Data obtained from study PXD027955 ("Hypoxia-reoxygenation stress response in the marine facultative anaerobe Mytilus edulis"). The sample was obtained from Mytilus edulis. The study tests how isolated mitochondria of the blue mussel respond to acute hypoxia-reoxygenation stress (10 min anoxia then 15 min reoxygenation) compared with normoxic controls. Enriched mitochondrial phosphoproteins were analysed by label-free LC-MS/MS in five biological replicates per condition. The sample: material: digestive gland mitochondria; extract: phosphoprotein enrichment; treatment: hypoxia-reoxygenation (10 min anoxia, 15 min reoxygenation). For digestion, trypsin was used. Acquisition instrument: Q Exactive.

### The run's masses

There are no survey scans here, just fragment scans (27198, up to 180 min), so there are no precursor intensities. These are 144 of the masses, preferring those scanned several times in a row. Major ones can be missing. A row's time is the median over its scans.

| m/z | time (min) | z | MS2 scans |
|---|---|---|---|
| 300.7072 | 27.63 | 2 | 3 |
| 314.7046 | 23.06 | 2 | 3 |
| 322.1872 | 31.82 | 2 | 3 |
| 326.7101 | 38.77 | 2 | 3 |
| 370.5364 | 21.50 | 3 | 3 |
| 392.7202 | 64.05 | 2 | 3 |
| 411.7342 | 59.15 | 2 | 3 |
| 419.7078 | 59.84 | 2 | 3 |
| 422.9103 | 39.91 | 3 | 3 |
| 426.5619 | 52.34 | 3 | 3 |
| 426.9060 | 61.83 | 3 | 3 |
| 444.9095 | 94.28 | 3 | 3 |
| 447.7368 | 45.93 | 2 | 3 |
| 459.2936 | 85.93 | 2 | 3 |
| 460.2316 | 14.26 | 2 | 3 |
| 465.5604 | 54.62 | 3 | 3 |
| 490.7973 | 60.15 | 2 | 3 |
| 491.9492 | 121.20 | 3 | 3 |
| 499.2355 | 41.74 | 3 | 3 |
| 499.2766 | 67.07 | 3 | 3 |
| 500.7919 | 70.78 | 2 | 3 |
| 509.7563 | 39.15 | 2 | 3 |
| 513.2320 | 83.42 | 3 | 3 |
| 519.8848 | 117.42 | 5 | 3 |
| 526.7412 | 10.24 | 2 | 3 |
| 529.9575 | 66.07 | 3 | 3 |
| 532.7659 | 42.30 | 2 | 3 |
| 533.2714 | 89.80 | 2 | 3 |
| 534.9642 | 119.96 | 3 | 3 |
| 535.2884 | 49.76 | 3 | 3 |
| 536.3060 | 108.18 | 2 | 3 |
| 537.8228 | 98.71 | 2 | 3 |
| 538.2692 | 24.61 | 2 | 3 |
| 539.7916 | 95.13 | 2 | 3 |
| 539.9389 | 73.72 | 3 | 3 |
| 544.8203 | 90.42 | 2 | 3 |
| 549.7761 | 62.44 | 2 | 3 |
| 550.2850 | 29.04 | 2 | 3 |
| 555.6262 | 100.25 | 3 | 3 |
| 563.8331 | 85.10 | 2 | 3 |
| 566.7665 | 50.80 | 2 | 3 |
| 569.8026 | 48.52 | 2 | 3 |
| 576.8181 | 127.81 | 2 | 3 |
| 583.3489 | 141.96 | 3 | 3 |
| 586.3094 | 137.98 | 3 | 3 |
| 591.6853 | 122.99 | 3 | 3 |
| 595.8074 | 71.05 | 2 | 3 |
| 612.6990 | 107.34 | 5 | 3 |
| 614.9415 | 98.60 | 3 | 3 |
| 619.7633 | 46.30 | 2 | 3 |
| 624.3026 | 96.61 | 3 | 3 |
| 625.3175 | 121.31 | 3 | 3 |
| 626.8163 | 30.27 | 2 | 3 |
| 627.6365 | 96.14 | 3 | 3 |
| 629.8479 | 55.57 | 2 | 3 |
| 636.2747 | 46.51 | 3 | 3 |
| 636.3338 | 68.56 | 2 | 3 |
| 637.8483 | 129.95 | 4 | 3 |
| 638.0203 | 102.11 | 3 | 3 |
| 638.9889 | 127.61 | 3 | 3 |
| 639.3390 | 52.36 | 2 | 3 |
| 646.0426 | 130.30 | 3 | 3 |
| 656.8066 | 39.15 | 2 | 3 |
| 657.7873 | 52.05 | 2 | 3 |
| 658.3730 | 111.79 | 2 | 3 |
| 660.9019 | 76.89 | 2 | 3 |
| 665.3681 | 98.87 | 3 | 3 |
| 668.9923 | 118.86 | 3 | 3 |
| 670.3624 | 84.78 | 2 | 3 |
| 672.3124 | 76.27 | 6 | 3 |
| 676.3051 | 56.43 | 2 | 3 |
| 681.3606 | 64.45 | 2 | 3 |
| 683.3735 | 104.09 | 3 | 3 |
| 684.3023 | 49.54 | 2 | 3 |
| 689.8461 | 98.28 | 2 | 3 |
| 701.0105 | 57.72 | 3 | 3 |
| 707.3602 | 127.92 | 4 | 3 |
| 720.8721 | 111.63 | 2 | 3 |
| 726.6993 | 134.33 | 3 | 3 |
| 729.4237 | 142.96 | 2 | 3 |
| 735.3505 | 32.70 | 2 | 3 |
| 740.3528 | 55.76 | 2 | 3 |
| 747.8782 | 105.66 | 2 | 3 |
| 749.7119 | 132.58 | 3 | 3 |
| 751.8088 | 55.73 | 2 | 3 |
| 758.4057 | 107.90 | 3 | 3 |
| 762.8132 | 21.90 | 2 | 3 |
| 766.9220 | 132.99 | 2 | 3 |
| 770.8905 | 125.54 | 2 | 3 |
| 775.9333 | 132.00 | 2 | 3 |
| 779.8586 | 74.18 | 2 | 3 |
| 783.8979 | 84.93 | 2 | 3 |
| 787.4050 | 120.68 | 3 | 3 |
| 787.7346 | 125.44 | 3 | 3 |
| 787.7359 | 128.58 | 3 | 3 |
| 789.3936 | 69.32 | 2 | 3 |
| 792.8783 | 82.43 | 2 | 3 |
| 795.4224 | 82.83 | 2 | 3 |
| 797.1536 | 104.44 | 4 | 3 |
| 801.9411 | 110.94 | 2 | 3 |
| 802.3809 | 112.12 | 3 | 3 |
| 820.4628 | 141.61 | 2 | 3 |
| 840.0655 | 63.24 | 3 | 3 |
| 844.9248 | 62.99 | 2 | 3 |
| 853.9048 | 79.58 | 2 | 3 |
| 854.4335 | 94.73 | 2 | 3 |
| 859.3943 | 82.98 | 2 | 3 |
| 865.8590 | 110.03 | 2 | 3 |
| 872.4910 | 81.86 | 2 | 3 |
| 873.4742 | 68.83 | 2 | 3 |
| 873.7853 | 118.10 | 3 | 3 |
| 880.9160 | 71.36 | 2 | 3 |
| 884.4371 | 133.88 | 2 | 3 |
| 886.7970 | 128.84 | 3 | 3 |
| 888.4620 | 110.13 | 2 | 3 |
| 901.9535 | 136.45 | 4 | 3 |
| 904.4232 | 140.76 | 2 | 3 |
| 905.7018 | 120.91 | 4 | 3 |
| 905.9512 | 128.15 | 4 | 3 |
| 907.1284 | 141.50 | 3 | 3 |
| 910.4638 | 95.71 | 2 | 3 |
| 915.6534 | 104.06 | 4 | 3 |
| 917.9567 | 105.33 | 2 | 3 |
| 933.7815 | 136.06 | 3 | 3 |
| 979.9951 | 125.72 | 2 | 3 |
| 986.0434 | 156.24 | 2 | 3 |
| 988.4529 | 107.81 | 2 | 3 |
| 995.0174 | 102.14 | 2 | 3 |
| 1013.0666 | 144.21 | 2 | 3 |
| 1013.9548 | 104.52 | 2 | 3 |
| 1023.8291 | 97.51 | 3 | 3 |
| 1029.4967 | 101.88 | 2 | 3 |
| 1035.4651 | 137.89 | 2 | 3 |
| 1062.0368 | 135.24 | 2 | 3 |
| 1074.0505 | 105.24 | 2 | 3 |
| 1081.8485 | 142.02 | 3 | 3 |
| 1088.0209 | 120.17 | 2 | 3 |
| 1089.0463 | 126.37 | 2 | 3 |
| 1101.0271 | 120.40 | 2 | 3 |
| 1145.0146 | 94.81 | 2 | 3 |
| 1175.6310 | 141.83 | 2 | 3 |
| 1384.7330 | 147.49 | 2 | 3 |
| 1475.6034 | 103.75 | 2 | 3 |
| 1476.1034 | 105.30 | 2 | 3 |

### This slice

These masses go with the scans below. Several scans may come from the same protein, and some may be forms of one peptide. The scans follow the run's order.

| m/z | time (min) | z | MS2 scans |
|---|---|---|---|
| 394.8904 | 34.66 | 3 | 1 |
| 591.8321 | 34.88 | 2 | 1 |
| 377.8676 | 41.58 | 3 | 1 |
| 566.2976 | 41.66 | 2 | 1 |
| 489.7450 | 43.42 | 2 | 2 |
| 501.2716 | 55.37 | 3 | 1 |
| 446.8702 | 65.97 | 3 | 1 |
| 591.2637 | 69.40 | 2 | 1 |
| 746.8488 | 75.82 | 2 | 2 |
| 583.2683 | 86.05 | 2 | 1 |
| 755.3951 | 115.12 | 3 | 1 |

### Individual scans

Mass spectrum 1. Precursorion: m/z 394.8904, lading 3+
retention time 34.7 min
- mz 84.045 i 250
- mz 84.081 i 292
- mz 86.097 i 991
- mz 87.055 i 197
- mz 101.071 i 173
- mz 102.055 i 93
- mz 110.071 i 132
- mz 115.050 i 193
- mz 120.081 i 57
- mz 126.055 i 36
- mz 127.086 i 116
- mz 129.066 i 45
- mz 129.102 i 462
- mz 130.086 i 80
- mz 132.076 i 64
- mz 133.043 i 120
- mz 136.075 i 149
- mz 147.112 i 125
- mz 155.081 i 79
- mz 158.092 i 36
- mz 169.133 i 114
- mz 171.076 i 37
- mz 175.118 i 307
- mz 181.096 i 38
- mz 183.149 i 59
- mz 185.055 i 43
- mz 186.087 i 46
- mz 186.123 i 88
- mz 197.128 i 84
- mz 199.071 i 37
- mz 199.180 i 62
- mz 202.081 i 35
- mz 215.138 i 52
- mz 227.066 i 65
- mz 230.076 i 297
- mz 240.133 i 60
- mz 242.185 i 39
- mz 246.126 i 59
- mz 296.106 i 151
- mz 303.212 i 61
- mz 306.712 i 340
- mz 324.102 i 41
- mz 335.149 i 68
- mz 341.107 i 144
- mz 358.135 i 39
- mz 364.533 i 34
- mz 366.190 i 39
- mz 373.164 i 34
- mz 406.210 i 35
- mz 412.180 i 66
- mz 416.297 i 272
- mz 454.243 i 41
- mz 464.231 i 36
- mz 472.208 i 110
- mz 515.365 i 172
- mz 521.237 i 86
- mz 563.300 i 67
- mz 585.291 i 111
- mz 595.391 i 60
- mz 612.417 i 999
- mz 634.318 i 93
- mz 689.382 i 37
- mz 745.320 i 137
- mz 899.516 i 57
Interpretation: GGQDNVPVLKR
Match confidence: 99%
From: Sodium/potassium-transporting ATPase subunit alpha (MEDL_12632, A0A8S3QQF6)
Identified fragments: 175.12 y1 +R, 303.21 y2 +K, 416.30 y3 +L, 515.37 y4 +V, 612.42 y5 +P, 306.71 y5++, 115.05 b2 +GG, 358.14 b4 +QD, 158.09 y1-NH3, 595.39 y5-NH3, 341.11 b4-NH3, 87.06 a2, 169.13 internal-VP-CO, 186.09 internal-GQ, 197.13 internal-VP, 202.08 internal-DN-CO, 230.08 internal-DN, 242.19 internal-LK, 84.05 Imm-Q-NH3, 84.08 Imm-K-NH3, 86.10 Imm-L/I, 101.07 Imm-Q

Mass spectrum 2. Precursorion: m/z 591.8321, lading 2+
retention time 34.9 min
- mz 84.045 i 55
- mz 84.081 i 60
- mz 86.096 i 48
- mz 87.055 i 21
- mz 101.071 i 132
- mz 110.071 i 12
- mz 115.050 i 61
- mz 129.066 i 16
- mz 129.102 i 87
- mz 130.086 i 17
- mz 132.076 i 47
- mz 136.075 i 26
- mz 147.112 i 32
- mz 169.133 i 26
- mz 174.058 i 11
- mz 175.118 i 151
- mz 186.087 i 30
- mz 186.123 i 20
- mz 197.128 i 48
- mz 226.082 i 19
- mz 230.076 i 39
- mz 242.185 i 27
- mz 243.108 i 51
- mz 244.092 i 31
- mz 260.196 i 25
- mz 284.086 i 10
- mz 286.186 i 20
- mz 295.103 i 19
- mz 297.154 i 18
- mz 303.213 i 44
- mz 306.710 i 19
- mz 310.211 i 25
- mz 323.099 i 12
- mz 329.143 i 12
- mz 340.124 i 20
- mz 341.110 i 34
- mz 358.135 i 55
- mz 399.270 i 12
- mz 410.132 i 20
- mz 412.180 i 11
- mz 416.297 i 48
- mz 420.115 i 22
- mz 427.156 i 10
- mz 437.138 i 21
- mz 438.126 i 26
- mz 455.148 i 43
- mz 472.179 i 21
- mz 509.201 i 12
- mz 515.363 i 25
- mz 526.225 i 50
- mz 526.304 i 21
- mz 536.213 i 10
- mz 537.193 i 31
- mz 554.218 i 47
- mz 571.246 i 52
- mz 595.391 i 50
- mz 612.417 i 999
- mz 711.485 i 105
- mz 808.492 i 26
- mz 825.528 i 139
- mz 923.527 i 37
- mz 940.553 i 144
Same neutral mass as scan 1, in a different charge state and at about the same time. The peaks in common include scan 1's b2, b4, y1, y2, y3, y4, y5 and y5++.
Interpretation: GGQDNVPVLKR
Match confidence: 99%
From: Sodium/potassium-transporting ATPase subunit alpha (MEDL_12632, A0A8S3QQF6)
Identified fragments: 175.12 y1 +R, 303.21 y2 +K, 416.30 y3 +L, 515.36 y4 +V, 612.42 y5 +P, 306.71 y5++, 711.49 y6 +V, 825.53 y7 +N, 940.55 y8 +D, 115.05 b2 +GG, 243.11 b3 +Q, 358.14 b4 +D, 472.18 b5 +N, 571.25 b6 +V, 286.19 y2-NH3, 399.27 y3-NH3, 595.39 y5-NH3, 923.53 y8-NH3, 226.08 b3-NH3, 340.12 b4-H2O, 341.11 b4-NH3, 455.15 b5-NH3, 554.22 b6-NH3, 87.06 a2, 169.13 internal-VP-CO, 186.09 internal-GQ, 197.13 internal-VP, 230.08 internal-DN, 242.19 internal-LK, 244.09 internal-QD, 310.21 internal-PVL, 329.14 internal-DNV, 84.05 Imm-Q-NH3, 84.08 Imm-K-NH3, 86.10 Imm-L/I, 101.07 Imm-Q

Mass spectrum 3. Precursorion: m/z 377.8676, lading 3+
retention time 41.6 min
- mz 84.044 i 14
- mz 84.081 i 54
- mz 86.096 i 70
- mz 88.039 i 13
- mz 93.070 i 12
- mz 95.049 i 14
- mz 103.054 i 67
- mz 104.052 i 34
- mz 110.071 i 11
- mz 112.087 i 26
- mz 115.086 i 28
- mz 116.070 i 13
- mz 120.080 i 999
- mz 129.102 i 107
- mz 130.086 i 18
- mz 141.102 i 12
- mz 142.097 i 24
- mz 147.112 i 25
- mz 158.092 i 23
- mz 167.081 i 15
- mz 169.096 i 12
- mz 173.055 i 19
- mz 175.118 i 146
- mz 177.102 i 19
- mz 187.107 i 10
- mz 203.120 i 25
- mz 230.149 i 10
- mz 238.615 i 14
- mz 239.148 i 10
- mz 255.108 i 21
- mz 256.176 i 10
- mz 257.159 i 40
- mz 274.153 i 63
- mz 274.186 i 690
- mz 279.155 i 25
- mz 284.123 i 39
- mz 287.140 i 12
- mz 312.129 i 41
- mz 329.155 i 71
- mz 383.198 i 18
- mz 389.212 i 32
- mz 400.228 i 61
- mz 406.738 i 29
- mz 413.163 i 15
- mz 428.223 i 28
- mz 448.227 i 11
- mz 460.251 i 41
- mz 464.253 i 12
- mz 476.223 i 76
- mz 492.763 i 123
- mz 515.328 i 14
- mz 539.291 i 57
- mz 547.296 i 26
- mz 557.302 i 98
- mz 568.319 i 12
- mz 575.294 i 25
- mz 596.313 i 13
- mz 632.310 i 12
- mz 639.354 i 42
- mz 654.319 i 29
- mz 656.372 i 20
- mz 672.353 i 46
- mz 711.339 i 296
Interpretation: FGDRVPADVR
Match confidence: 99%
From: Sodium/potassium-transporting ATPase subunit alpha (MEDL_12632, A0A8S3QQF6)
Identified fragments: 175.12 y1 +R, 274.19 y2 +V, 389.21 y3 +D, 460.25 y4 +A, 557.30 y5 +P, 279.16 y5++, 656.37 y6 +V, 406.74 y7++ +R, 464.25 y8++ +D, 492.76 y9++ +G, 476.22 b4, 238.62 b4++, 575.29 b5 +V, 158.09 y1-NH3, 256.18 y2-H2O, 257.16 y2-NH3, 539.29 y5-H2O, 177.10 a2, 448.23 a4, 547.30 a5, 141.10 internal-PA-CO, 169.10 internal-PA, 173.06 internal-GD, 284.12 internal-PAD, 329.16 internal-GDR, 428.22 internal-GDRV, 88.04 Imm-D, 112.09 Imm-R-NH3, 120.08 Imm-F

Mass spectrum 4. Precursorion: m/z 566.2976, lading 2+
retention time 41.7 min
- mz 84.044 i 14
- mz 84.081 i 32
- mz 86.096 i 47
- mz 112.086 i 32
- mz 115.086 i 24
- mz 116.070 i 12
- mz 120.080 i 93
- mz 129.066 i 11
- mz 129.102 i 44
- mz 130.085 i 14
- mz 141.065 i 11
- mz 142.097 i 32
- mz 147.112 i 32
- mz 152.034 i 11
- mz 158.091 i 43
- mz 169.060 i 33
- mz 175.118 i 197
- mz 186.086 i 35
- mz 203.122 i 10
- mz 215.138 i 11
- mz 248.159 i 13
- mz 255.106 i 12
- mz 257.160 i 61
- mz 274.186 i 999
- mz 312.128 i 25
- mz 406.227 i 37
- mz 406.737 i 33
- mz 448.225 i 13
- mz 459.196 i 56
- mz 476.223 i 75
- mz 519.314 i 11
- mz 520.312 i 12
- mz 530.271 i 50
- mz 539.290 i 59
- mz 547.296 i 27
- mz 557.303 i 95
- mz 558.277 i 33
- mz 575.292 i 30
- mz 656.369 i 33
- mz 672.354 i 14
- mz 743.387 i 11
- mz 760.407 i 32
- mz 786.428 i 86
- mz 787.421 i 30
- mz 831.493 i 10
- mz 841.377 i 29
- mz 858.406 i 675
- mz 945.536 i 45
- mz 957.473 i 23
Same neutral mass as scan 3, at another charge and at about the same time. Shared peaks include that scan's b4, b5, y1, y2, y5, y6 and y7++.
Interpretation: FGDRVPADVR
Match confidence: 99%
From: Sodium/potassium-transporting ATPase subunit alpha (MEDL_12632, A0A8S3QQF6)
Identified fragments: 175.12 y1 +R, 274.19 y2 +V, 557.30 y5 +PAD, 656.37 y6 +V, 406.74 y7++ +R, 476.22 b4, 575.29 b5 +V, 743.39 b7 +PA, 858.41 b8 +D, 957.47 b9 +V, 158.09 y1-NH3, 257.16 y2-NH3, 539.29 y5-H2O, 459.20 b4-NH3, 841.38 b8-NH3, 448.23 a4, 547.30 a5, 112.09 Imm-R-NH3, 120.08 Imm-F

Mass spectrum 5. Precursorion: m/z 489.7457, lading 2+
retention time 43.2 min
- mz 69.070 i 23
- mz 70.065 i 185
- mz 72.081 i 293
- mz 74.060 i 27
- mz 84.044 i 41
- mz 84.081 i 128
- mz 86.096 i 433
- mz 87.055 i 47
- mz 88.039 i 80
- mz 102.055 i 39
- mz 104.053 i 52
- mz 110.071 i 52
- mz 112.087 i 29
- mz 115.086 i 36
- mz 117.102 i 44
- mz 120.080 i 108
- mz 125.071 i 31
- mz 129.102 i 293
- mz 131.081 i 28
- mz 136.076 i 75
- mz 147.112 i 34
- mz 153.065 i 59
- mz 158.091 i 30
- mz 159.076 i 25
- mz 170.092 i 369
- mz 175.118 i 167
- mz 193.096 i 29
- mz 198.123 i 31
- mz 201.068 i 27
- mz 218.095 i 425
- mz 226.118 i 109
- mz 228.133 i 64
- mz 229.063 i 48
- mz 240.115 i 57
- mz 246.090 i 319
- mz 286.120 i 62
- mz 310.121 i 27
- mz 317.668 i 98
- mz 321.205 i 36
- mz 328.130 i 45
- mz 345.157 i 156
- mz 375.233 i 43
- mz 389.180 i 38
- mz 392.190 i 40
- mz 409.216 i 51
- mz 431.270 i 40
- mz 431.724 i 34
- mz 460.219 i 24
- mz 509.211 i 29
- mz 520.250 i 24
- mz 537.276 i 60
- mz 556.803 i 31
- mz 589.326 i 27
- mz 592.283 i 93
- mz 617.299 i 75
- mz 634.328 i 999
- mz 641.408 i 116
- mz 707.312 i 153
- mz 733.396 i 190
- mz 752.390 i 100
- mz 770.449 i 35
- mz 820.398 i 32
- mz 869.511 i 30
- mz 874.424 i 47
Interpretation: NMVPQYAR
Match confidence: 99%
From: Sodium/potassium-transporting ATPase subunit alpha (MEDL_12632, A0A8S3QQF6)
Identified fragments: 175.12 y1 +R, 409.22 y3 +YA, 537.28 y4 +Q, 634.33 y5 +P, 317.67 y5++, 733.40 y6 +V, 246.09 b2 +NM, 345.16 b3 +V, 158.09 y1-NH3, 392.19 y3-NH3, 520.25 y4-NH3, 617.30 y5-NH3, 229.06 b2-NH3, 328.13 b3-NH3, 87.06 a1, 218.10 a2, 198.12 internal-PQ-CO, 226.12 internal-PQ, 389.18 internal-PQY, 460.22 internal-PQYA, 70.07 Imm-P, 72.08 Imm-V, 84.04 Imm-Q-NH3, 104.05 Imm-M, 112.09 Imm-R-NH3, 136.08 Imm-Y
Probably mixed in: GTIDGC[Carbamidomethyl]LSR (2+), giving 159.08 b2, 375.23 y3, 592.28 y5, 707.31 y6, 820.40 y7

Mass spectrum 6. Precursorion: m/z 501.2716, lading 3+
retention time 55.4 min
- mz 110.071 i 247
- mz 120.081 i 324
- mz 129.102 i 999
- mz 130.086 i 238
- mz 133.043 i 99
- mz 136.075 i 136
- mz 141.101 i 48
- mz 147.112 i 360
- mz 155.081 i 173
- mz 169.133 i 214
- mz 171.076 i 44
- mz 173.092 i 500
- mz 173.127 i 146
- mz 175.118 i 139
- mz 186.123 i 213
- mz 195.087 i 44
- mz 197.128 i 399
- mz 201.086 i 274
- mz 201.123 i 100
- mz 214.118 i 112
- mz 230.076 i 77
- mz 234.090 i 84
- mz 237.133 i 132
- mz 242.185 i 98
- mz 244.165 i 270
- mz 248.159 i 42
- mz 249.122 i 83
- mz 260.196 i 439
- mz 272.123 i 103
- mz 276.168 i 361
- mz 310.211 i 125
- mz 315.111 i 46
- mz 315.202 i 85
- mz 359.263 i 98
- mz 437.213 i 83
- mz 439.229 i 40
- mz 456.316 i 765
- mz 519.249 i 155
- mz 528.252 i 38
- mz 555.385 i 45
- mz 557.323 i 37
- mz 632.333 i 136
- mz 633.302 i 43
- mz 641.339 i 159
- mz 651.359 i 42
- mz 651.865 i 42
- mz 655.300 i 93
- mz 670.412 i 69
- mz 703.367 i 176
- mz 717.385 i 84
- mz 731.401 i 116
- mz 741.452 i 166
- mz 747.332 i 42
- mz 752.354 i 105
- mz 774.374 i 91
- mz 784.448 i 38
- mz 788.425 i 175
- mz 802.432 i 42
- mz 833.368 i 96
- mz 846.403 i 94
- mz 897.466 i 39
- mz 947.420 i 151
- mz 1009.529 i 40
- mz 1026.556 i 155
Interpretation: AEFKGGQDNVPVLK
Match confidence: 99%
From: Sodium/potassium-transporting ATPase subunit alpha (MEDL_12632, A0A8S3QQF6)
Identified fragments: 147.11 y1 +K, 260.20 y2 +L, 359.26 y3 +V, 456.32 y4 +P, 555.39 y5 +V, 784.45 y7 +DN, 1026.56 y10 +GGQ, 651.36 y12++ +FK, 201.09 b2 +AE, 833.37 b8, 947.42 b9 +N, 129.10 y1-H2O, 130.09 y1-NH3, 242.19 y2-H2O, 1009.53 y10-NH3, 173.09 a2, 310.21 internal-PVL, 120.08 Imm-F, 651.87 y12++ iso1

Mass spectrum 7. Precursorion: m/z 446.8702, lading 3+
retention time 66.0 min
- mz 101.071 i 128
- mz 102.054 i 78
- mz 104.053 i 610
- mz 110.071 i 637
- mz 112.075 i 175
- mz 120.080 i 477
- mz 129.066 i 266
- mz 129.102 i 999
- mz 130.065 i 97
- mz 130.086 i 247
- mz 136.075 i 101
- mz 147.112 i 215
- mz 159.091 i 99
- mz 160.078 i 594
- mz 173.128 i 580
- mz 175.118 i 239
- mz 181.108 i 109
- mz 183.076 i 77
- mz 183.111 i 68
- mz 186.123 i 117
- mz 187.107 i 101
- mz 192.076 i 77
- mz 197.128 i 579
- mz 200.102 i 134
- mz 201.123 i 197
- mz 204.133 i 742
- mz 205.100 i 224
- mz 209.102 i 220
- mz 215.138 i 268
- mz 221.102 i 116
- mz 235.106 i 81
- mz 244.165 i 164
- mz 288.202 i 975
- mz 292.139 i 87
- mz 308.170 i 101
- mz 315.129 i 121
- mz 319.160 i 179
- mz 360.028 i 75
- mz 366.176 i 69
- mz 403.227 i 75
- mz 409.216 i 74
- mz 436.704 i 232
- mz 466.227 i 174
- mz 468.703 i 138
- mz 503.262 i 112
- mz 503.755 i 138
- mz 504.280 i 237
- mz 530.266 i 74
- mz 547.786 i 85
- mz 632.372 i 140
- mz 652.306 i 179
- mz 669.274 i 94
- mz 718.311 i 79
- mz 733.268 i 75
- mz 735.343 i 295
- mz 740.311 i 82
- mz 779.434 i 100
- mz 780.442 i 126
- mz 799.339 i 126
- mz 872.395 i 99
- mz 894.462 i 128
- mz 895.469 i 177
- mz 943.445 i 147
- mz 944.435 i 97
Interpretation: MTVAHM[Oxidation]WFDGK
Match confidence: 99%
From: Sodium/potassium-transporting ATPase subunit alpha (MEDL_12632, A0A8S3QQF6)
Identified fragments: 147.11 y1 +K, 204.13 y2 +G, 319.16 y3 +D, 466.23 y4 +F, 652.31 y5 +W, 799.34 y6 +M[Oxidation], 468.70 y7++ +H, 129.10 y1-H2O, 130.09 y1-NH3, 186.12 y2-H2O, 187.11 y2-NH3, 735.34 y6-CH4SO, 872.40 y7-CH4SO, 436.70 y7-CH4SO++, 205.10 a2, 308.17 internal-VAH, 409.22 internal-TVAH, 104.05 Imm-M, 110.07 Imm-H, 120.08 Imm-F, 159.09 Imm-W
Probably mixed in: EIAQDFKTDLR (3+), giving 175.12 y1, 288.20 y2, 403.23 y3, 632.37 y5, 779.43 y6, 894.46 y7

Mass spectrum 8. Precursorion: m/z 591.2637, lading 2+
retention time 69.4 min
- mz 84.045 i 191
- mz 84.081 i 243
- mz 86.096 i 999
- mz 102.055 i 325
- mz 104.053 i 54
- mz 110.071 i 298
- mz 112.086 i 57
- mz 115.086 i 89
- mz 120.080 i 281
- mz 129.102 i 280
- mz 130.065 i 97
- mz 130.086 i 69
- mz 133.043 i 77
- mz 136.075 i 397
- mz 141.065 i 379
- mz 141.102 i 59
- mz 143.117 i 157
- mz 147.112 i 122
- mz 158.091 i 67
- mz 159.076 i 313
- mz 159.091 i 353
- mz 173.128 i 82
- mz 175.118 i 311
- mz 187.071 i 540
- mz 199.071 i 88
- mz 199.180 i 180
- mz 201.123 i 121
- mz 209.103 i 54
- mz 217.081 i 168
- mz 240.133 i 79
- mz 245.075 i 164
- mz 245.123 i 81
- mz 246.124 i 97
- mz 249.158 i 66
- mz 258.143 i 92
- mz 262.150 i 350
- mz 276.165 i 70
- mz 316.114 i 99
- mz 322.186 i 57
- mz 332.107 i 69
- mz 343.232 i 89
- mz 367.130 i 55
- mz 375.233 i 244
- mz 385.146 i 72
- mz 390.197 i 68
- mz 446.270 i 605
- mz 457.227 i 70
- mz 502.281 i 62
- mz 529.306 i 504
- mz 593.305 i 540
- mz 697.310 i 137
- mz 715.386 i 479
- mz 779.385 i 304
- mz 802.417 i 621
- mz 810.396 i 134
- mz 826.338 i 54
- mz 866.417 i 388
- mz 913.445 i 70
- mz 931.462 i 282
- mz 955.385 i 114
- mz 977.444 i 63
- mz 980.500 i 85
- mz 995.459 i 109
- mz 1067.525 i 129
Interpretation: ADESWM[Oxidation]ALSR
Match confidence: 99%
From: Sodium/potassium-transporting ATPase subunit alpha (MEDL_12632, A0A8S3QQF6)
Identified fragments: 175.12 y1 +R, 262.15 y2 +S, 375.23 y3 +L, 446.27 y4 +A, 593.31 y5 +M[Oxidation], 779.39 y6 +W, 390.20 y6++, 866.42 y7 +S, 995.46 y8 +E, 187.07 b2 +AD, 316.11 b3 +E, 158.09 y1-NH3, 245.12 y2-NH3, 529.31 y5-CH4SO, 715.39 y6-CH4SO, 802.42 y7-CH4SO, 931.46 y8-CH4SO, 977.44 y8-H2O, 159.08 a2, 173.13 internal-LS-CO, 199.07 internal-ES-H2O, 201.12 internal-LS, 217.08 internal-ES, 245.08 internal-DE, 332.11 internal-DES, 84.05 Imm-E-H2O, 86.10 Imm-L/I, 102.06 Imm-E, 104.05 Imm-M, 112.09 Imm-R-NH3, 159.09 Imm-W

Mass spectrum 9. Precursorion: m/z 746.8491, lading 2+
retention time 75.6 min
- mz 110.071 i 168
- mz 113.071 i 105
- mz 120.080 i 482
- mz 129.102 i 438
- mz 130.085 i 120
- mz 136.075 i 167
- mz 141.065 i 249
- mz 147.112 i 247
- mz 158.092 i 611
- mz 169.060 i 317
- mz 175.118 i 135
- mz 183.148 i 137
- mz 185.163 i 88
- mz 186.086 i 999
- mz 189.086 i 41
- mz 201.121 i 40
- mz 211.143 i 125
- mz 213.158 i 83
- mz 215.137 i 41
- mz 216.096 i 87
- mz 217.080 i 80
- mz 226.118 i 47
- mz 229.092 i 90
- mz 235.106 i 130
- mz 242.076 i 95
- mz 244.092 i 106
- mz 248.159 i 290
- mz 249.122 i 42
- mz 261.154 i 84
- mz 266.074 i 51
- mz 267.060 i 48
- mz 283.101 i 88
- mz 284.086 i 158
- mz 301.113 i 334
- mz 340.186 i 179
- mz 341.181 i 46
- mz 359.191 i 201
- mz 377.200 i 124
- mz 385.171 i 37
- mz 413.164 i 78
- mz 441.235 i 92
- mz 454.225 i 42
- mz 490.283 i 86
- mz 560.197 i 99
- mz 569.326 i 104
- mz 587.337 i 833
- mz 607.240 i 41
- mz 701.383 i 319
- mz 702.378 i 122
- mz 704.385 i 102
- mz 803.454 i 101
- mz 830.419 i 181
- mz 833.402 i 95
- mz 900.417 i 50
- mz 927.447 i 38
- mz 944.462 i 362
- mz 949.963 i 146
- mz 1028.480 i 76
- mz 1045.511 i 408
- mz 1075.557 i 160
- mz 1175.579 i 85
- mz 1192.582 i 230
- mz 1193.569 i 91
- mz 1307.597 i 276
Interpretation: NADFTNENPLETK
Match confidence: 99%
From: Sodium/potassium-transporting ATPase subunit alpha (MEDL_12632, A0A8S3QQF6)
Identified fragments: 147.11 y1 +K, 248.16 y2 +T, 377.20 y3 +E, 490.28 y4 +L, 587.34 y5 +P, 701.38 y6 +N, 830.42 y7 +E, 944.46 y8 +N, 1045.51 y9 +T, 1192.58 y10 +F, 1307.60 y11 +D, 186.09 b2 +NA, 301.11 b3 +D, 129.10 y1-H2O, 130.09 y1-NH3, 359.19 y3-H2O, 569.33 y5-H2O, 927.45 y8-NH3, 1028.48 y9-NH3, 169.06 b2-NH3, 283.10 b3-H2O, 284.09 b3-NH3, 158.09 a2, 183.15 internal-PL-CO, 211.14 internal-PL, 216.10 internal-TN, 244.09 internal-NE, 249.12 internal-FT, 340.19 internal-PLE, 441.24 internal-PLET, 454.23 internal-ENPL, 120.08 Imm-F

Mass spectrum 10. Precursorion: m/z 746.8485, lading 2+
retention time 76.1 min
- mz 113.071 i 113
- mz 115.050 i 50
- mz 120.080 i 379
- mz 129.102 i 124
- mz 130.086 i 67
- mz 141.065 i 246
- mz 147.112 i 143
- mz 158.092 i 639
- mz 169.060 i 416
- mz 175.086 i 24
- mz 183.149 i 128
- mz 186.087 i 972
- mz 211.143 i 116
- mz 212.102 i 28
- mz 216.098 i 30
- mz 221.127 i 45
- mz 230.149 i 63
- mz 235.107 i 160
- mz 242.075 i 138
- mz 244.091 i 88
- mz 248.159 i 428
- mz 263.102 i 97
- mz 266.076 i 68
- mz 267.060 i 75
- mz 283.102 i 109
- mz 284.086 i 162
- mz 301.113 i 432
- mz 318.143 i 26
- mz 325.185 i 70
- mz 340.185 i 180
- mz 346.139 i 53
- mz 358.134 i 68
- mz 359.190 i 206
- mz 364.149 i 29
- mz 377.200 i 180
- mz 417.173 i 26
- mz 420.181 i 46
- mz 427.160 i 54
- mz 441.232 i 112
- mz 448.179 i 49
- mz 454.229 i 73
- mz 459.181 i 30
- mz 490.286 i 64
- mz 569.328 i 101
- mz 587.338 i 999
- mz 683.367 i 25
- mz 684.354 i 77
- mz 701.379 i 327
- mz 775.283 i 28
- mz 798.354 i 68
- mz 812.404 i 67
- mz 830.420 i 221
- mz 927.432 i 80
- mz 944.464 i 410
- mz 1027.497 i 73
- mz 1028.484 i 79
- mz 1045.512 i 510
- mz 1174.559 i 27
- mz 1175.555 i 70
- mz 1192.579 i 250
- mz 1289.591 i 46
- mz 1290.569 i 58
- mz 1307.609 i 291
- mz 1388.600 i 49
The same precursor as scan 9. Shared peaks include that scan's y4, y5, y6, y7, y8, y9, y10 and y11.
Interpretation: NADFTNENPLETK
Match confidence: 99%
From: Sodium/potassium-transporting ATPase subunit alpha (MEDL_12632, A0A8S3QQF6)
Identified fragments: 147.11 y1 +K, 248.16 y2 +T, 377.20 y3 +E, 490.29 y4 +L, 587.34 y5 +P, 701.38 y6 +N, 830.42 y7 +E, 944.46 y8 +N, 1045.51 y9 +T, 1192.58 y10 +F, 1307.61 y11 +D, 186.09 b2 +NA, 301.11 b3 +D, 448.18 b4 +F, 129.10 y1-H2O, 130.09 y1-NH3, 230.15 y2-H2O, 359.19 y3-H2O, 569.33 y5-H2O, 683.37 y6-H2O, 684.35 y6-NH3, 812.40 y7-H2O, 927.43 y8-NH3, 1027.50 y9-H2O, 1028.48 y9-NH3, 1174.56 y10-H2O, 1175.56 y10-NH3, 1289.59 y11-H2O, 1290.57 y11-NH3, 169.06 b2-NH3, 283.10 b3-H2O, 284.09 b3-NH3, 775.28 b7-NH3, 158.09 a2, 183.15 internal-PL-CO, 211.14 internal-PL, 212.10 internal-NP, 216.10 internal-TN, 235.11 internal-DF-CO, 244.09 internal-NE, 263.10 internal-DF, 325.19 internal-NPL, 340.19 internal-PLE, 346.14 internal-DFT-H2O, 358.13 internal-NEN, 364.15 internal-DFT, 441.23 internal-PLET, 454.23 internal-ENPL, 459.18 internal-TNEN, 120.08 Imm-F

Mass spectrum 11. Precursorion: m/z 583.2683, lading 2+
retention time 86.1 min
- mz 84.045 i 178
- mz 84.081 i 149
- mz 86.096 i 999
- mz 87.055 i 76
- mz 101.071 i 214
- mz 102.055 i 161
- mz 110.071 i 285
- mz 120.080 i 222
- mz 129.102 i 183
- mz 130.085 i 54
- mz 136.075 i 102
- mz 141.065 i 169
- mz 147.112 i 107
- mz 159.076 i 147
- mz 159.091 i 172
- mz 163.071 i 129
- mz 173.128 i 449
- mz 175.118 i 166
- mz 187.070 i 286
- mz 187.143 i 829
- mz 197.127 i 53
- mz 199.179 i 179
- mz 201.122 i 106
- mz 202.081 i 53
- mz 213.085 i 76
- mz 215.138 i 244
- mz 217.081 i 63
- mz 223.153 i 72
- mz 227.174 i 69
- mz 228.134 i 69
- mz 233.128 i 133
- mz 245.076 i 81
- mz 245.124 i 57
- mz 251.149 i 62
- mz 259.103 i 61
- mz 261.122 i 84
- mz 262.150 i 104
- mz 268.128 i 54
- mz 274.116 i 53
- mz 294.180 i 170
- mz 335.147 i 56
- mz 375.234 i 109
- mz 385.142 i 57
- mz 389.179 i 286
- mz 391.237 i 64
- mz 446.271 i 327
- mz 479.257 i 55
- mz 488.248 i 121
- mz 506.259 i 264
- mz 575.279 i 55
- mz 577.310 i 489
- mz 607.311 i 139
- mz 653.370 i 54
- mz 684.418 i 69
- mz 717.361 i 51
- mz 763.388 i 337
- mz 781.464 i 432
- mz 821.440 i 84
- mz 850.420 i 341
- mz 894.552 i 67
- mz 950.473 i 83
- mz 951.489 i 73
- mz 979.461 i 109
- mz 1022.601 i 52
Against scan 8, the neutral mass is about 15.99 Da lighter. Recurring here: that scan's b2, y1, y2, y3 and y4. Shifted by that mass: scan 8's y5 to 577.31, y6 to 763.39, y7 to 850.42, y8 to 979.46.
Interpretation: ADESWMALSR
Match confidence: 99%
From: Sodium/potassium-transporting ATPase subunit alpha (MEDL_12632, A0A8S3QQF6)
Identified fragments: 175.12 y1 +R, 262.15 y2 +S, 375.23 y3 +L, 446.27 y4 +A, 577.31 y5 +M, 763.39 y6 +W, 850.42 y7 +S, 979.46 y8 +E, 187.07 b2 +AD, 245.12 y2-NH3, 159.08 a2, 84.05 Imm-E-H2O, 86.10 Imm-L/I, 102.06 Imm-E, 159.09 Imm-W

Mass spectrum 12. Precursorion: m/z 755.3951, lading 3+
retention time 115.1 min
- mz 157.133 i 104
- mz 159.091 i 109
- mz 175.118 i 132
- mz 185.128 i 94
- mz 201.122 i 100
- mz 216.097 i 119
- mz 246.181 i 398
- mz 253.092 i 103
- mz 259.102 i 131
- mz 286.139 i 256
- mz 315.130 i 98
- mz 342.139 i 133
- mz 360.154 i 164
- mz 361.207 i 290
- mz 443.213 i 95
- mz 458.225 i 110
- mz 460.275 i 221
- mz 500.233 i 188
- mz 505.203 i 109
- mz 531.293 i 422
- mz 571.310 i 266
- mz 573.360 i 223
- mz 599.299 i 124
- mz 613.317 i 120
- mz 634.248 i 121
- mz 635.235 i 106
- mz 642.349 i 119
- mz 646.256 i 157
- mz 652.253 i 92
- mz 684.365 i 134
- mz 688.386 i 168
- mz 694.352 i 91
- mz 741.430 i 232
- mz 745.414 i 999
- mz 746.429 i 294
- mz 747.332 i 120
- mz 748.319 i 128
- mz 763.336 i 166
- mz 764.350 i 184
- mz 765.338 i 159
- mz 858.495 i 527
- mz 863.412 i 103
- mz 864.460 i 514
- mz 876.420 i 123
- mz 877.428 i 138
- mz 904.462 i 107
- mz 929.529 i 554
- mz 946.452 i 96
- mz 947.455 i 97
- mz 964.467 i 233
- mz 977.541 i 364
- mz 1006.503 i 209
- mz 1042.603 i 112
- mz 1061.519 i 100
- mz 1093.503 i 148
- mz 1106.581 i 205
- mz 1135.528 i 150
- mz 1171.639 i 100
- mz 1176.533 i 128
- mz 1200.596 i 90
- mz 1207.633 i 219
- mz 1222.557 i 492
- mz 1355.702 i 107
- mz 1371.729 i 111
Interpretation: SGNTYEIKAEEIALGDIVDVK
Match confidence: 99%
From: Sodium/potassium-transporting ATPase subunit alpha (MEDL_12632, A0A8S3QQF6)
Identified fragments: 246.18 y2 +VK, 361.21 y3 +D, 460.28 y4 +V, 573.36 y5 +I, 688.39 y6 +D, 745.41 y7 +G, 858.50 y8 +L, 929.53 y9 +A, 1042.60 y10 +I, 1171.64 y11 +E, 1371.73 y13 +AE, 259.10 b3 +SGN, 360.15 b4 +T, 652.25 b6 +YE, 765.34 b7 +I, 964.47 b9 +KA, 1093.50 b10 +E, 1222.56 b11 +E, 642.35 y12-NH3++, 342.14 b4-H2O, 505.20 b5-H2O, 634.25 b6-H2O, 635.24 b6-NH3, 747.33 b7-H2O, 748.32 b7-NH3, 876.42 b8-NH3, 946.45 b9-H2O, 947.46 b9-NH3, 157.13 internal-IA-CO, 185.13 internal-IA, 216.10 internal-NT, 286.14 internal-LGD, 443.21 internal-AEEI, 458.23 internal-KAEE, 877.43 b8-NH3 iso1

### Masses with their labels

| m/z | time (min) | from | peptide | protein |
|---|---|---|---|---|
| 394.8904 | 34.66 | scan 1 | GGQDNVPVLKR | Sodium/potassium-transporting ATPase subunit alpha (A0A8S3QQF6) |
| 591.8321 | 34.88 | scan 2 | GGQDNVPVLKR | Sodium/potassium-transporting ATPase subunit alpha (A0A8S3QQF6) |
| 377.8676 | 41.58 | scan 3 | FGDRVPADVR | Sodium/potassium-transporting ATPase subunit alpha (A0A8S3QQF6) |
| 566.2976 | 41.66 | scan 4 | FGDRVPADVR | Sodium/potassium-transporting ATPase subunit alpha (A0A8S3QQF6) |
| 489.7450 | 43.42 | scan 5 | NMVPQYAR | Sodium/potassium-transporting ATPase subunit alpha (A0A8S3QQF6) |
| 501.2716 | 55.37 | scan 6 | AEFKGGQDNVPVLK | Sodium/potassium-transporting ATPase subunit alpha (A0A8S3QQF6) |
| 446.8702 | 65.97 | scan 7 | MTVAHM[Oxidation]WFDGK | Sodium/potassium-transporting ATPase subunit alpha (A0A8S3QQF6) |
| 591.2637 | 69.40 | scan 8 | ADESWM[Oxidation]ALSR | Sodium/potassium-transporting ATPase subunit alpha (A0A8S3QQF6) |
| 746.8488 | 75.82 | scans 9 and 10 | NADFTNENPLETK | Sodium/potassium-transporting ATPase subunit alpha (A0A8S3QQF6) |
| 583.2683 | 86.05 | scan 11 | ADESWMALSR | Sodium/potassium-transporting ATPase subunit alpha (A0A8S3QQF6) |
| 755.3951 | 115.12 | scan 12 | SGNTYEIKAEEIALGDIVDVK | Sodium/potassium-transporting ATPase subunit alpha (A0A8S3QQF6) |

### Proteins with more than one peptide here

- Scans 1, 2, 3, 4, 5, 6, 7, 8, 9, 10, 11 and 12: 8 peptides of Sodium/potassium-transporting ATPase subunit alpha (MEDL_12632, A0A8S3QQF6). These scans cover residues 173-180, 184-214, 238-250, 396-406, 424-433 and 441-455 of its 1033 residues.